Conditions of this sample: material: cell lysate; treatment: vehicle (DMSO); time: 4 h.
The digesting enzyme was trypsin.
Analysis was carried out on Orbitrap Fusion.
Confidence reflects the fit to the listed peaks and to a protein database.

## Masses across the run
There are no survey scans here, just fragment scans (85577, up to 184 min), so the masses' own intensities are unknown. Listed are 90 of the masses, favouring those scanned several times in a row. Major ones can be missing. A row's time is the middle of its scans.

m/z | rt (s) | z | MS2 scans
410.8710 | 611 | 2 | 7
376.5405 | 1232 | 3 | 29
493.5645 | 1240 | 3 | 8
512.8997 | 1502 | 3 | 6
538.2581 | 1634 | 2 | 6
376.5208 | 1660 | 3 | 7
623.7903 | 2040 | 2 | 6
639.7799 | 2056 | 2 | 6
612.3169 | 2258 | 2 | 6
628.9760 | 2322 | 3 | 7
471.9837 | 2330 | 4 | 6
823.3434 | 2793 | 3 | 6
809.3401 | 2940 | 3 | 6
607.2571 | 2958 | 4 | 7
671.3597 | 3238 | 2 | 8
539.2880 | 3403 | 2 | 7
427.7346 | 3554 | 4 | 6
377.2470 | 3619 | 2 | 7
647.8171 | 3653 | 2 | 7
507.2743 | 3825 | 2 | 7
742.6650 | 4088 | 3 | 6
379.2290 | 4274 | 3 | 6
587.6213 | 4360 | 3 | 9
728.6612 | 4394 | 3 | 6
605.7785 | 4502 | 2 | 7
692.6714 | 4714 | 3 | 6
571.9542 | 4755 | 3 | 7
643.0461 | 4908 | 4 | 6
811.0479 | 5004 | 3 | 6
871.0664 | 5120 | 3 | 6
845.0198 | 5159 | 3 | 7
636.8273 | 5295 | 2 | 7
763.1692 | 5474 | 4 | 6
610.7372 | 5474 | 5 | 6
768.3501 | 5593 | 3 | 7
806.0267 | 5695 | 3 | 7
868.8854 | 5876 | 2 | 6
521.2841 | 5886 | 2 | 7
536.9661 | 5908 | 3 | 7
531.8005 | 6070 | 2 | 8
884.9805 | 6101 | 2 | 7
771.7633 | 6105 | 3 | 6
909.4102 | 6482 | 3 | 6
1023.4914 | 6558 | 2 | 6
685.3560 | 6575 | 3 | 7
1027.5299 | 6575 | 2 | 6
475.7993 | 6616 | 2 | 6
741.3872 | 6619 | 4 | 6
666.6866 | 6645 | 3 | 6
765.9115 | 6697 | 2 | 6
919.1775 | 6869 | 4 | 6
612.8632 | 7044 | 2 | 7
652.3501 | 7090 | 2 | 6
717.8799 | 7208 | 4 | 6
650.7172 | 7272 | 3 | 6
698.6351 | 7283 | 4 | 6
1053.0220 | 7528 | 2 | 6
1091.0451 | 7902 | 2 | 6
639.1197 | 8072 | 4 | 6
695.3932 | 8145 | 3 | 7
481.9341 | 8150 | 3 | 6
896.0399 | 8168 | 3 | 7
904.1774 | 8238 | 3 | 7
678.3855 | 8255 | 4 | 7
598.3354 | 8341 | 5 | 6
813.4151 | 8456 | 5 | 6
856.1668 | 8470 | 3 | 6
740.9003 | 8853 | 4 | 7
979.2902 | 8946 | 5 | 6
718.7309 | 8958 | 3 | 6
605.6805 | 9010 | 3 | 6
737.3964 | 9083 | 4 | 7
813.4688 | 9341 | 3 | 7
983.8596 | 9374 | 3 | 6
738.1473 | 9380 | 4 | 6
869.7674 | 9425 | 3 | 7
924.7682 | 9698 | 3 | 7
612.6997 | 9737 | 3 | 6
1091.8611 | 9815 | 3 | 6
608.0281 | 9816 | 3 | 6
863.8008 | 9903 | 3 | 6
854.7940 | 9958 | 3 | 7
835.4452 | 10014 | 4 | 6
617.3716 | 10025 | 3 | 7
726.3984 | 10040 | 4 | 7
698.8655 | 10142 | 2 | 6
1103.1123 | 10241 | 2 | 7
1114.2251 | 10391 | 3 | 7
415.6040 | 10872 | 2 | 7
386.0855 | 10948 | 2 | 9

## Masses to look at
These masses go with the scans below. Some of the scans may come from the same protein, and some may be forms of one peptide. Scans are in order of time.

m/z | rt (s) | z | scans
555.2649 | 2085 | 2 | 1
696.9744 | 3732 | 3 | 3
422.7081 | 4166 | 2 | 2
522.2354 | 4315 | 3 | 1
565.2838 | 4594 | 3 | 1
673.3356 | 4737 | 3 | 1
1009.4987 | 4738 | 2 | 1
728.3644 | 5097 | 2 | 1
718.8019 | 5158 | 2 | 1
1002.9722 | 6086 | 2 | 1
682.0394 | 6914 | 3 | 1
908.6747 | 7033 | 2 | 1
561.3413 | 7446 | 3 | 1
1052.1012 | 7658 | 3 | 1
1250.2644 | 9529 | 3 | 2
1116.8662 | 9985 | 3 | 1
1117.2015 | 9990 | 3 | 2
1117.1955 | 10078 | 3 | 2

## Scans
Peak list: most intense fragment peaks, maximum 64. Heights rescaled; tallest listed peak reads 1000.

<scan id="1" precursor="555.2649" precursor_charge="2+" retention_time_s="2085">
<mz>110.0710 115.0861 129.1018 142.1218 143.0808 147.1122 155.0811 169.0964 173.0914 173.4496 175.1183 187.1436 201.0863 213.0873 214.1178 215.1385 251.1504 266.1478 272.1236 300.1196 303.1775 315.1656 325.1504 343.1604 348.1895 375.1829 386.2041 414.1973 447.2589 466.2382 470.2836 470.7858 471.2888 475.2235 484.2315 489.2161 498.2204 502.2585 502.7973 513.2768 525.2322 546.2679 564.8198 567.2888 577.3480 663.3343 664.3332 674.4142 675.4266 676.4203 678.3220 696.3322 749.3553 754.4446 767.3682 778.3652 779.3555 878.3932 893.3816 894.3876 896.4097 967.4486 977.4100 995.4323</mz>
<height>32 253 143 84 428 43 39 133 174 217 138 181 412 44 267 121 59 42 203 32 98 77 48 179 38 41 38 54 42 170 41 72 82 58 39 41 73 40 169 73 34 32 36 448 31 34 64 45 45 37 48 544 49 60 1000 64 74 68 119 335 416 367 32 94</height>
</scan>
Interpreted peaks: 767.37: y6 | 696.33: y5 | 567.29: y4 | 143.08: b2 | 896.41: y7 | 201.09: internal-AE | 967.45: y8 | 214.12: b3 | 115.09: a2 | 272.12: internal-AAE | 343.16: b4 | 173.09: internal-AE-CO | 466.24: y3 | 175.12: y1 | 303.18: y2 | 315.17: a4 | 878.39: y7-H2O | 475.22: y8-H2O^2 | 414.20: b5 | 749.36: y6-H2O | 678.32: y5-H2O | 325.15: b4-H2O | 375.18: y6-H2O^2 | 484.23: y8^2 | 386.20: a5 | 525.23: b6-H2O
Peptide matches:
1. AAAEAETYQR: 0.99
From: TRAP transporter solute receptor, DctP family (CLOSTASPAR_02225, C0CYZ8, [Clostridium] asparagiforme)

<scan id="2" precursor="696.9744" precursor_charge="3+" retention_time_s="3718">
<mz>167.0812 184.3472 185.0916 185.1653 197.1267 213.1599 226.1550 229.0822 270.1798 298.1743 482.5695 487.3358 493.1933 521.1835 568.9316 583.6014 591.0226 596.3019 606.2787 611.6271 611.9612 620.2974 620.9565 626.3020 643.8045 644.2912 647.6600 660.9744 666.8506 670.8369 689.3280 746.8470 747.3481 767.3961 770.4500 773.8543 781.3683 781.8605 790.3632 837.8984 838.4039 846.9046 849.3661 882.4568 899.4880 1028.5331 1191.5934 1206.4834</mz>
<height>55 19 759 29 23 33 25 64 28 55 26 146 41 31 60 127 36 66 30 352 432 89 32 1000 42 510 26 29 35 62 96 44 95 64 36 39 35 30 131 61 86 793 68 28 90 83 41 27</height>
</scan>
Interpreted peaks: none
Peptide matches: unknown

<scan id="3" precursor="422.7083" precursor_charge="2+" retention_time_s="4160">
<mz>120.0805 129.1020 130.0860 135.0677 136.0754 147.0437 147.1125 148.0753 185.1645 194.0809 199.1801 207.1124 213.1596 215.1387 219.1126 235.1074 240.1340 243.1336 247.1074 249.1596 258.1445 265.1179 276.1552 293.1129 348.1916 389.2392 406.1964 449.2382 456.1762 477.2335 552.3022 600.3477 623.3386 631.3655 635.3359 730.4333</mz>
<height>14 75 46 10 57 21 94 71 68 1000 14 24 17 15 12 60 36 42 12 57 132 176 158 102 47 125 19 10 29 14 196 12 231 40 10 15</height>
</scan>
Interpreted peaks: none
Peptide matches: none found

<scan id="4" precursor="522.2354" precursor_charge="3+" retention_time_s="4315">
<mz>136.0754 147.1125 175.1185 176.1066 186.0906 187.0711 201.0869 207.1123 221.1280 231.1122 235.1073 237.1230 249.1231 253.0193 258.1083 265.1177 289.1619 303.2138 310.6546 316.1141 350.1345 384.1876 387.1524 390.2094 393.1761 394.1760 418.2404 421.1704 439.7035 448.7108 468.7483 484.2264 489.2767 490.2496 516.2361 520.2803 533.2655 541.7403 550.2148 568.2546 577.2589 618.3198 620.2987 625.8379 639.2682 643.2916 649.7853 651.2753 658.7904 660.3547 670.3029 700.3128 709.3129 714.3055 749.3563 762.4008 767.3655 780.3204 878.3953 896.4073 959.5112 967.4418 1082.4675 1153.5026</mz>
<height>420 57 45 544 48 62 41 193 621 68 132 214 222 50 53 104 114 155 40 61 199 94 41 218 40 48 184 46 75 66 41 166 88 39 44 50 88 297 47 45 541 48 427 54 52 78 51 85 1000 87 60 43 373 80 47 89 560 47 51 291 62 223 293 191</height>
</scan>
Interpreted peaks: 658.79: y11^2 | 221.13: a2 | 767.37: y6 | 577.26: y10^2 | 620.30: y5 | 136.08: imm Y | 709.31: y12^2 | 541.74: y9^2 | 1082.47: y9 | 896.41: y7 | 967.44: y8 | 249.12: b2 | 237.12: internal-TY-CO | 350.13: internal-YAD | 207.11: internal-YA-CO | 1153.50: y10 | 418.24: y3 | 484.23: y8^2 | 303.21: y2 | 235.11: internal-YA | 265.12: internal-TY | 384.19: y6^2 | 533.27: y4 | 651.28: b6-H2O | 439.70: y7-H2O^2 | 231.11: b2-H2O | 448.71: y7^2 | 187.07: internal-AD | 316.11: internal-DAE | 147.11: y1 | 258.11: internal-ADA | 878.40: y7-H2O | 649.79: y11-H2O^2 | 394.18: b3-H2O | 780.32: b7-H2O | 749.36: y6-H2O | 421.17: internal-YADA | 568.25: y10-H2O^2 | 516.24: parent-H2O^3 | 700.31: y12-H2O^2 | 201.09: internal-AE | 387.15: internal-ADAE | 310.65: y5^2
Peptide matches:
1. FTYADAEFSDDRK: 0.99
From: DUF2611 domain-containing protein (CLOSTASPAR_06428, C0DAX3, [Clostridium] asparagiforme)

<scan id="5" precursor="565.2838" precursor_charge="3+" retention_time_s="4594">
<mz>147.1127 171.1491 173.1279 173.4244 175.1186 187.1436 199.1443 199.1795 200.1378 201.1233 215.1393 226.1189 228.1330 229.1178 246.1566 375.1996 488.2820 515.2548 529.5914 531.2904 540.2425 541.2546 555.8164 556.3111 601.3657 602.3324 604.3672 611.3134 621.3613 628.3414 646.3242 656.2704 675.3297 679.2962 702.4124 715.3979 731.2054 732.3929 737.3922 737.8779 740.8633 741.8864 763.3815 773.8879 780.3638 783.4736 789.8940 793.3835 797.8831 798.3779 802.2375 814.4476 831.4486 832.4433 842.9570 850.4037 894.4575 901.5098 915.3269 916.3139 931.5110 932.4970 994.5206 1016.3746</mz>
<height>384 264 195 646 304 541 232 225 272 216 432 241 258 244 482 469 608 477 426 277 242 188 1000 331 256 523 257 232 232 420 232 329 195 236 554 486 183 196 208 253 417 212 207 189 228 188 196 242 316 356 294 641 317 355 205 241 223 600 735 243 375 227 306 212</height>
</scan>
Interpreted peaks: 488.28: y4 | 702.41: y6 | 246.16: y2 | 375.20: y3 | 740.86: y12^2 | 798.38: y13^2 M+1 | 831.45: y7 | 797.88: y13^2 | 994.52: y8 | 175.12: y1 | 601.37: y5 | 675.33: y11-NH3^2
Peptide matches:
1. VNNEDKYETLIEAR: 0.99
From: PASTA domain protein (CLOSTASPAR_05870, C0D9C0, [Clostridium] asparagiforme)

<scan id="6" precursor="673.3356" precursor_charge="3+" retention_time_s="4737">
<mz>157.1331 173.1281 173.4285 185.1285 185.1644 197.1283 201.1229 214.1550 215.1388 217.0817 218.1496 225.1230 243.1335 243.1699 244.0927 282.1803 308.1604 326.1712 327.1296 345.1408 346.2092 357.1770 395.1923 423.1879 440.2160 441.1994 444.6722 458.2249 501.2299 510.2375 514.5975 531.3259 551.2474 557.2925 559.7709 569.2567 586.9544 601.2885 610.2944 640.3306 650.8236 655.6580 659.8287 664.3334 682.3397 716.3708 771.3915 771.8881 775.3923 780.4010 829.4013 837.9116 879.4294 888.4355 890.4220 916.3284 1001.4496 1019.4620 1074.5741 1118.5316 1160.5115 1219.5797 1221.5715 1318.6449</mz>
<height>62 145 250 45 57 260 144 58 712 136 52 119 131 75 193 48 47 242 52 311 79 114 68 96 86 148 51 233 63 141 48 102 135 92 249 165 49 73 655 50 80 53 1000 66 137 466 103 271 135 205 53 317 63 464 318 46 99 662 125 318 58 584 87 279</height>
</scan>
Interpreted peaks: 659.83: y12^2 | 215.14: a2 | 1019.46: y9 | 610.29: y11^2 | 1219.58: y11 | 716.37: y13^2 | 888.44: y16^2 | 890.42: y8 | 1118.53: y10 | 837.91: y15^2 | 345.14: internal-TDQ | 1318.64: y12 | 771.89: y14-NH3^2 | 559.77: y10^2 | 326.17: b3-H2O | 458.22: internal-LTDQ | 780.40: y14^2 | 244.09: internal-DQ | 569.26: b5-H2O | 441.20: b4-H2O | 201.12: y2-NH3 | 510.24: y9^2 | 682.34: b6-H2O | 217.08: internal-TD | 775.39: y7 | 243.13: b2 | 225.12: b2-H2O | 357.18: internal-DQI | 771.39: y14-H2O^2 | 531.33: y5 | 1001.45: y9-H2O | 650.82: y12-H2O^2 | 346.21: y3 | 601.29: y11-H2O^2 | 501.23: y9-H2O^2 | 879.43: y16-H2O^2 | 829.40: y15-NH3^2 | 218.15: y2 | 327.13: internal-TDQ-H2O
Peptide matches:
1. ELTDQIVTVEDDEGKQAK: 0.99
From: DUF2611 domain-containing protein (CLOSTASPAR_06428, C0DAX3, [Clostridium] asparagiforme)

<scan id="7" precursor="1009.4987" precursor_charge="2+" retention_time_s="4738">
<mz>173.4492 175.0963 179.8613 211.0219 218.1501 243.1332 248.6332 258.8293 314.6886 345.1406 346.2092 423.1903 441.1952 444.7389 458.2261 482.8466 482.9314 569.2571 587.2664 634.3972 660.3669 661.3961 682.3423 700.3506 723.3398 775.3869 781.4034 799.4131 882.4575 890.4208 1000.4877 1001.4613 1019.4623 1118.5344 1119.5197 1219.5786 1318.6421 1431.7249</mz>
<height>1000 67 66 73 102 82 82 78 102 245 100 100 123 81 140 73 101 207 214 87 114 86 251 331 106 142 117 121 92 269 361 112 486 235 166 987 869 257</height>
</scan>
Same neutral mass as scan 6, in a different charge state and at about the same time. The peaks in common include scan 6's y2, y3, y7, y8, y9, y10, y11 and y12.
Interpreted peaks: 1219.58: y11 | 1318.64: y12 | 1019.46: y9 | 1000.49: parent-H2O^2 | 700.35: b6 | 890.42: y8 | 1431.72: y13 | 682.34: b6-H2O | 345.14: internal-TDQ | 1118.53: y10 | 587.27: b5 | 569.26: b5-H2O | 775.39: y7 | 458.23: internal-LTDQ | 441.20: b4-H2O | 799.41: b7 | 781.40: b7-H2O | 660.37: y6 | 1001.46: y9-H2O | 218.15: y2 | 346.21: y3 | 882.46: b8-H2O | 243.13: b2
Peptide matches:
1. ELTDQIVTVEDDEGKQAK: 0.99
From: DUF2611 domain-containing protein (CLOSTASPAR_06428, C0DAX3, [Clostridium] asparagiforme)

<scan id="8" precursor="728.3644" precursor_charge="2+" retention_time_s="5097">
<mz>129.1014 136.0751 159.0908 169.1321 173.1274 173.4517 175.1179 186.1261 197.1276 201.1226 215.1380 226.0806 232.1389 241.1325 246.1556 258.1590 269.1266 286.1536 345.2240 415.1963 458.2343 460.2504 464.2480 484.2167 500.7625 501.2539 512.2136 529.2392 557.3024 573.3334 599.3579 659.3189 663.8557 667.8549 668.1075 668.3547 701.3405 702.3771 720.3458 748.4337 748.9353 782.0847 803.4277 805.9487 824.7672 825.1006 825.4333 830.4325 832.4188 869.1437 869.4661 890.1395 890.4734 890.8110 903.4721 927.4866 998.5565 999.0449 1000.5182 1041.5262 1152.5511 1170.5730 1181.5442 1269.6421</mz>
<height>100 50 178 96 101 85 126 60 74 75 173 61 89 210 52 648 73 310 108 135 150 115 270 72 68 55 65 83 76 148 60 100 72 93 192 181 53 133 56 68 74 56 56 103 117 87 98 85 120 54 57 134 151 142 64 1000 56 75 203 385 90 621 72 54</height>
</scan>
Interpreted peaks: 927.49: y8 | 258.16: a2 | 1170.57: y10 | 1041.53: y9 | 286.15: b2 | 464.25: y8^2 | 159.09: imm W | 573.33: y5 | 415.20: b3 | 702.38: y6 | 175.12: y1 | 460.25: y4 | 345.22: y3 | 1152.55: y10-H2O | 830.43: y7 | 529.24: b4 | 512.21: b4-NH3 | 1269.64: y11 | 246.16: y2
Peptide matches:
1. WVENPQEIDVAR: 0.99
From: Peptide chain release factor 3 (prfC, C0D320, [Clostridium] asparagiforme)

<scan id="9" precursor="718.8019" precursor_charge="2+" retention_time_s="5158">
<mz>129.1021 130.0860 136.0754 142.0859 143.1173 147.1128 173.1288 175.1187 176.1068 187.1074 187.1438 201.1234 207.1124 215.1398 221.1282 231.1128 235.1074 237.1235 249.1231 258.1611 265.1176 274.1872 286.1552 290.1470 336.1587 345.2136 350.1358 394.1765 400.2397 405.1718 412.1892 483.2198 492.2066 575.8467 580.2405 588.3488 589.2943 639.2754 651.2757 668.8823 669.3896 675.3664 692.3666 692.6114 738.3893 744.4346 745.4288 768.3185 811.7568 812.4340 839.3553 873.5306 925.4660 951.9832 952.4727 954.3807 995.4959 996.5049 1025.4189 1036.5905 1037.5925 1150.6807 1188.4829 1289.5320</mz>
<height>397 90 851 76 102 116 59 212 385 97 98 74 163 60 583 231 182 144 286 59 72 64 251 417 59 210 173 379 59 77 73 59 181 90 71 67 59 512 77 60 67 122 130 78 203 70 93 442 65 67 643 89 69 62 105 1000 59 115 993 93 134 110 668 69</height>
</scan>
Compared with scan 4, the neutral mass is about 128.10 Da lighter. The peaks in common include that scan's b2. Moved by the same mass: scan 4's y2 to 175.12 (y1 here), y3 to 290.15 (y2 here), y4 to 405.17 (y3 here), y5 to 492.21 (y4 here), y6 to 639.28 (y5 here).
Interpreted peaks: 954.38: y8 | 1025.42: y9 | 136.08: imm Y | 1188.48: y10 | 839.36: y7 | 221.13: a2 | 639.28: y5 | 768.32: y6 | 290.15: y2 | 394.18: b3-H2O | 249.12: b2 | 231.11: b2-H2O | 175.12: y1 | 235.11: internal-YA | 492.21: y4 | 350.14: internal-YAD | 207.11: internal-YA-CO | 237.12: internal-TY-CO | 405.17: y3 | 651.28: b6-H2O | 412.19: b3 | 265.12: internal-TY | 580.24: b5-H2O | 1289.53: y11 | 483.22: b4 | 336.16: internal-TYA
Peptide matches:
1. FTYADAEFSDDR: 0.99
From: DUF2611 domain-containing protein (CLOSTASPAR_06428, C0DAX3, [Clostridium] asparagiforme)

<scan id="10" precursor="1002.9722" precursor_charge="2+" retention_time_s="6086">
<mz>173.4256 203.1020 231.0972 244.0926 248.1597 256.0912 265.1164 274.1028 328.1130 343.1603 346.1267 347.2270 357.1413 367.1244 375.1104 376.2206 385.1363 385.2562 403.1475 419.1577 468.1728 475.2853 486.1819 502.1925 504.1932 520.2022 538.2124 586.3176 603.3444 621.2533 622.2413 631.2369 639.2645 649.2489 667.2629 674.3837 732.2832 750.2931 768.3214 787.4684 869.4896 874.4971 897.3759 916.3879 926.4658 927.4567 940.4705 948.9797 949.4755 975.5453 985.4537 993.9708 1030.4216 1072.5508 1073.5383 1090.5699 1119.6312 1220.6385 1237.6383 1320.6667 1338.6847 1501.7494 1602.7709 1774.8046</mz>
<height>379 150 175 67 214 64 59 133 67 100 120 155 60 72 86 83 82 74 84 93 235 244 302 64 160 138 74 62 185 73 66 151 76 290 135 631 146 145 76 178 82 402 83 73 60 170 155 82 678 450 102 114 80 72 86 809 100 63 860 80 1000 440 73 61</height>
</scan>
Interpreted peaks: 1338.68: y12 | 1237.64: y11 | 1090.57: y10 | 674.38: y6 | 975.55: y9 | 1501.75: y13 | 874.50: y8 | 486.18: b5-H2O | 649.25: b6-H2O | 475.29: y4 | 248.16: y2 | 603.34: y5 | 787.47: y7 | 231.10: b2 | 504.19: b5 | 347.23: y3 | 203.10: a2 | 750.29: b7-H2O | 667.26: b6 | 274.10: internal-DGT | 346.13: b3 | 993.97: parent-H2O^2 | 1073.54: y10-NH3 | 403.15: b4 | 385.14: b4-H2O | 1320.67: y12-H2O | 639.26: a6 | 1072.55: y10-H2O | 328.11: b3-H2O | 256.09: internal-DGT-H2O | 586.32: y5-NH3 | 265.12: internal-TY
Peptide matches:
1. TEDGTYTFDTSIAQQVTK: 0.99
From: DUF2611 domain-containing protein (CLOSTASPAR_06428, C0DAX3, [Clostridium] asparagiforme)

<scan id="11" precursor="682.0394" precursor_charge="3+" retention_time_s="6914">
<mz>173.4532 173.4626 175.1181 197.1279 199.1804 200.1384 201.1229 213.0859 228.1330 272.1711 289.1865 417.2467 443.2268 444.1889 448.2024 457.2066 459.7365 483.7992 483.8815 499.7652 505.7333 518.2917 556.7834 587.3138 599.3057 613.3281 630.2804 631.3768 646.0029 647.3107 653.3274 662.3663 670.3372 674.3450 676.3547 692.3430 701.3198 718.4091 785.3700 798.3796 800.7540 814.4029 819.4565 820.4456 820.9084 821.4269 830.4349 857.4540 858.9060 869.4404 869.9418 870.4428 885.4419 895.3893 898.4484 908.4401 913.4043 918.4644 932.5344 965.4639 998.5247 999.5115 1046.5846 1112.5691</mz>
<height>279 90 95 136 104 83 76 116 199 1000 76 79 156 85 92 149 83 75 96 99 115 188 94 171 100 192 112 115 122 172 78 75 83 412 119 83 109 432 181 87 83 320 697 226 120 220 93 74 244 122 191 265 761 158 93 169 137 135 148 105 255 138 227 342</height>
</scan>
Interpreted peaks: 885.44: b9 | 819.46: y9 | 718.41: y8 | 1112.57: b11 | 814.40: b8 | 870.44: b18-NH3^2 M+1 | 998.52: b10 | 1046.58: y11 | 228.13: internal-LN | 613.33: b12^2 | 869.94: b18-NH3^2 | 518.29: y6 | 443.23: b9^2 | 932.53: y10 | 631.38: y7 | 630.28: b6 | 499.77: b10^2 | 556.78: b11^2 | 200.14: y2-H2O | 417.25: y5 | 201.12: y2-NH3 | 289.19: y3
Peptide matches:
1. GSDRVDLAALNLTSLTGAAAK: 0.98
From: PASTA domain protein (CLOSTASPAR_05870, C0D9C0, [Clostridium] asparagiforme)

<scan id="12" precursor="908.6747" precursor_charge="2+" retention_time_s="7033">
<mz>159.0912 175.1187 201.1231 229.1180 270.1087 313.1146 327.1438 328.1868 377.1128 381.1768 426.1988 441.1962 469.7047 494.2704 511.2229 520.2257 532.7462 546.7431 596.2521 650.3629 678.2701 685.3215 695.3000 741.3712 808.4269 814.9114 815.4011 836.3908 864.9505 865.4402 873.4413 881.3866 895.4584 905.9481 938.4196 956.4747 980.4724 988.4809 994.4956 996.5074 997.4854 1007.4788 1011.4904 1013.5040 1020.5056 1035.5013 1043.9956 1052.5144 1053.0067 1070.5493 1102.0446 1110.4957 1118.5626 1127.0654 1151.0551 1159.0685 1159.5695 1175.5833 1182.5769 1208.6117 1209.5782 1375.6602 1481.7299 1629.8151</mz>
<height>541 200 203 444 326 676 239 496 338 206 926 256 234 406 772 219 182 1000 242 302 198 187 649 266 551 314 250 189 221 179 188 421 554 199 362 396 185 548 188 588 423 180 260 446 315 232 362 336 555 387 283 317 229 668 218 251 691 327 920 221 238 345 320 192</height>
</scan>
Interpreted peaks: none
Peptide matches: unidentified

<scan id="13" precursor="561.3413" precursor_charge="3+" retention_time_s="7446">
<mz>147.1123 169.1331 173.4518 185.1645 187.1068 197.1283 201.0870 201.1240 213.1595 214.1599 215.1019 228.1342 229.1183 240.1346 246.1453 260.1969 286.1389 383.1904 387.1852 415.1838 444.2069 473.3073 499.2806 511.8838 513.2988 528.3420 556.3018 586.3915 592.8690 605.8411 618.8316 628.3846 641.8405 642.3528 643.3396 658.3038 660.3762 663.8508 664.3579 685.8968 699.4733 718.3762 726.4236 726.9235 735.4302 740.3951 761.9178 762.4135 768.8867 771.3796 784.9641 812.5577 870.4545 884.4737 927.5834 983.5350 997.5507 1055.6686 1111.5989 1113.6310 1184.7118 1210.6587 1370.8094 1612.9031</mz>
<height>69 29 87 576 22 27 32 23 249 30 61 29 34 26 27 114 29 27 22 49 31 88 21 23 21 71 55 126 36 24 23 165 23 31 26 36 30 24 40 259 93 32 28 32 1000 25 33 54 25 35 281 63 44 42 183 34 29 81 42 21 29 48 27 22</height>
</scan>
Interpreted peaks: 735.43: y13^2 | 185.16: a2 | 784.96: y14^2 | 685.90: y12^2 | 213.16: b2 | 927.58: y8 | 628.38: y11^2 | 586.39: y5 | 260.20: y2 | 699.47: y6 | 473.31: y4 | 1055.67: y9 | 528.34: y9^2 | 147.11: y1 | 812.56: y7 | 215.10: internal-VD | 415.18: internal-VDAE | 870.45: b8 | 592.87: y10^2 | 983.54: b9 | 229.12: internal-DL | 201.09: internal-AE | 726.92: y13-NH3^2 | 444.21: internal-DAEK | 228.13: internal-LN | 286.14: internal-VDA | 1184.71: y10 | 726.42: y13-H2O^2 | 201.12: internal-DL-CO | 187.11: internal-VD-CO
Peptide matches:
1. IVVDAEKDLLLNVLK: 0.99
From: Tagatose-6-phosphate kinase (pfkB, A0A3E2VQH5, Enterocloster citroniae)

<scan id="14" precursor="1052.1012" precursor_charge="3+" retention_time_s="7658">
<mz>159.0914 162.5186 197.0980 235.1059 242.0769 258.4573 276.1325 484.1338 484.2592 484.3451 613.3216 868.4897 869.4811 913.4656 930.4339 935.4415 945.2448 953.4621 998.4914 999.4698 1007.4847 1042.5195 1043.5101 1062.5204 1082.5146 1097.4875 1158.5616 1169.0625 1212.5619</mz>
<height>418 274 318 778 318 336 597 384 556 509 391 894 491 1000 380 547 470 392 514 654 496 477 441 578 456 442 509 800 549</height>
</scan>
Interpreted peaks: none
Peptide matches: not identified

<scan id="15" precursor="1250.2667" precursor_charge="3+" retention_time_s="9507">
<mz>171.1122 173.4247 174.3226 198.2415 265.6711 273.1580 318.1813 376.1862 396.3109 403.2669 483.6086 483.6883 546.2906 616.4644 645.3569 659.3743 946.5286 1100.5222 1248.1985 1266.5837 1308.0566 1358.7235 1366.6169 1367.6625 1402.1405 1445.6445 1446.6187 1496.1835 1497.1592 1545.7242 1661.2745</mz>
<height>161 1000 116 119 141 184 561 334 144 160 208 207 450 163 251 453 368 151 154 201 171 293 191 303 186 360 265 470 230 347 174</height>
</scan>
Interpreted peaks: 318.18: b3 | 1496.18: y29^2 | 659.37: b6 | 546.29: b5 | 946.53: b9 | 1445.64: y28^2 | 1545.72: y30^2 | 376.19: internal-FID | 1358.72: y13 | 1266.58: y24^2 | 1366.62: y26^2 | 1402.14: y27^2 | 171.11: b2
Peptide matches:
1. AVFIDIVTSAAEEAEEAAAEEEDPVTN(deam)GTIEKVDGK: 0.85
From: DUF2611 domain-containing protein (CLOSTASPAR_06428, C0DAX3, [Clostridium] asparagiforme)

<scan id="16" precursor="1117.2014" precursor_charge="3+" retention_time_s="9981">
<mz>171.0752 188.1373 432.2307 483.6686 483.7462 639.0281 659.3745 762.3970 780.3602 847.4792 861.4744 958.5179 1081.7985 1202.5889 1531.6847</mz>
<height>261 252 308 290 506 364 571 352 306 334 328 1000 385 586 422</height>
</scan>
Interpreted peaks: 958.52: y9 | 1202.59: y11 | 659.37: b6 | 762.40: y7
Peptide matches:
1. AVFIDIVTSAAEEAEEAAAEEEDPVTNGTIEK via the M+1 peak: 0.60
From: DUF2611 domain-containing protein (CLOSTASPAR_06428, C0DAX3, [Clostridium] asparagiforme), if the peptide is right

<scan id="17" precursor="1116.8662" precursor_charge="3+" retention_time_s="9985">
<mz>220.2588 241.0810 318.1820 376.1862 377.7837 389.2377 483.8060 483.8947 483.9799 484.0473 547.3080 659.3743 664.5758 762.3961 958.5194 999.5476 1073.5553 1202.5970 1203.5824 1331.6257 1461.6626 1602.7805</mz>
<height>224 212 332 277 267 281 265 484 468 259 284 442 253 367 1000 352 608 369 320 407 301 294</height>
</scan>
Compared with scan 15, this peptide measures about 400.20 Da lighter. The peaks in common include that scan's b3 and b6. Shifted by that mass: that scan's y13 to 958.52 (y9 here).
Interpreted peaks: 958.52: y9 | 1073.56: y10 | 659.37: b6 | 1331.63: y12 | 1202.60: y11 | 762.40: y7 | 999.55: b10-H2O | 318.18: b3 | 1602.78: y15 | 547.31: y5 | 389.24: y3 | 376.19: internal-FID
Peptide matches:
1. AVFIDIVTSAAEEAEEAAAEEEDPVTNGTIEK: 0.90
From: DUF2611 domain-containing protein (CLOSTASPAR_06428, C0DAX3, [Clostridium] asparagiforme)

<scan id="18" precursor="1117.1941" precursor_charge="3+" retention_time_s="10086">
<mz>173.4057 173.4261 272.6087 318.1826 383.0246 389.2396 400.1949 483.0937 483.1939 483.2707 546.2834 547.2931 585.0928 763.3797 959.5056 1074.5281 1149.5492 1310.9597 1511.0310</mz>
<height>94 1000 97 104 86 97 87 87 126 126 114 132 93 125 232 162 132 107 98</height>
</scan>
Compared with scan 17, this peptide measures about 0.98 Da heavier. Shared peaks include scan 17's b3 and y3. Moved by the same mass: that scan's y7 to 763.38, y9 to 959.51, y10 to 1074.53.
Interpreted peaks: 959.51: y9 | 1074.53: y10 | 763.38: y7 | 546.28: b5 | 318.18: b3 | 389.24: y3
Peptide matches:
1. AVFIDIVTSAAEEAEEAAAEEEDPVTN(deam)GTIEK: 0.55
From: DUF2611 domain-containing protein (CLOSTASPAR_06428, C0DAX3, [Clostridium] asparagiforme), if the peptide is right

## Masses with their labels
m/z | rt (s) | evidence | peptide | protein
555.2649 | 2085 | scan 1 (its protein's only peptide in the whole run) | AAAEAETYQR | TRAP transporter solute receptor, DctP family (C0CYZ8) (rests on one peptide)
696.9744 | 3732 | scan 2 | unassigned | -
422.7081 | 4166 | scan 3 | unassigned | -
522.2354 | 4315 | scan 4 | FTYADAEFSDDRK | DUF2611 domain-containing protein (C0DAX3)
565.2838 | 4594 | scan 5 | VNNEDKYETLIEAR | PASTA domain protein (C0D9C0)
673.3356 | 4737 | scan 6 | ELTDQIVTVEDDEGKQAK | DUF2611 domain-containing protein (C0DAX3)
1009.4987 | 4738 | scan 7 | ELTDQIVTVEDDEGKQAK | DUF2611 domain-containing protein (C0DAX3)
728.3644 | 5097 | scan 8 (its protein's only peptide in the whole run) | WVENPQEIDVAR | prfC (rests on one peptide)
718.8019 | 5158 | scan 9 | FTYADAEFSDDR | DUF2611 domain-containing protein (C0DAX3)
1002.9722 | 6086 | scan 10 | TEDGTYTFDTSIAQQVTK | DUF2611 domain-containing protein (C0DAX3)
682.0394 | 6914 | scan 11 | GSDRVDLAALNLTSLTGAAAK | PASTA domain protein (C0D9C0)
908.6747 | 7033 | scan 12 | unassigned | -
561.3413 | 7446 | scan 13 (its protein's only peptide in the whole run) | IVVDAEKDLLLNVLK | pfkB (rests on one peptide)
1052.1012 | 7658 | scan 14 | unassigned | -
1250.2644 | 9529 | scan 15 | AVFIDIVTSAAEEAEEAAAEEEDPVTN(deam)GTIEKVDGK | DUF2611 domain-containing protein (C0DAX3)
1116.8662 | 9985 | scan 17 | AVFIDIVTSAAEEAEEAAAEEEDPVTNGTIEK | DUF2611 domain-containing protein (C0DAX3)
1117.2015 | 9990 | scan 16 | AVFIDIVTSAAEEAEEAAAEEEDPVTNGTIEK via the M+1 peak (uncertain) | DUF2611 domain-containing protein (C0DAX3), if the peptide is right
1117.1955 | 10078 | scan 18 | AVFIDIVTSAAEEAEEAAAEEEDPVTN(deam)GTIEK (uncertain) | DUF2611 domain-containing protein (C0DAX3), if the peptide is right

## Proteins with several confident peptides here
- Scans 4, 6, 7, 9, 10, 15 and 17: 6 peptides of DUF2611 domain-containing protein (CLOSTASPAR_06428, C0DAX3, [Clostridium] asparagiforme). These scans cover residues 69-99, 121-156 and 162-179 of its 285 residues. Scans 16 and 18 may belong here too.
- Scans 5 and 11: 2 peptides of PASTA domain protein (CLOSTASPAR_05870, C0D9C0, [Clostridium] asparagiforme). These scans cover residues 82-102 and 265-278 of its 326 residues.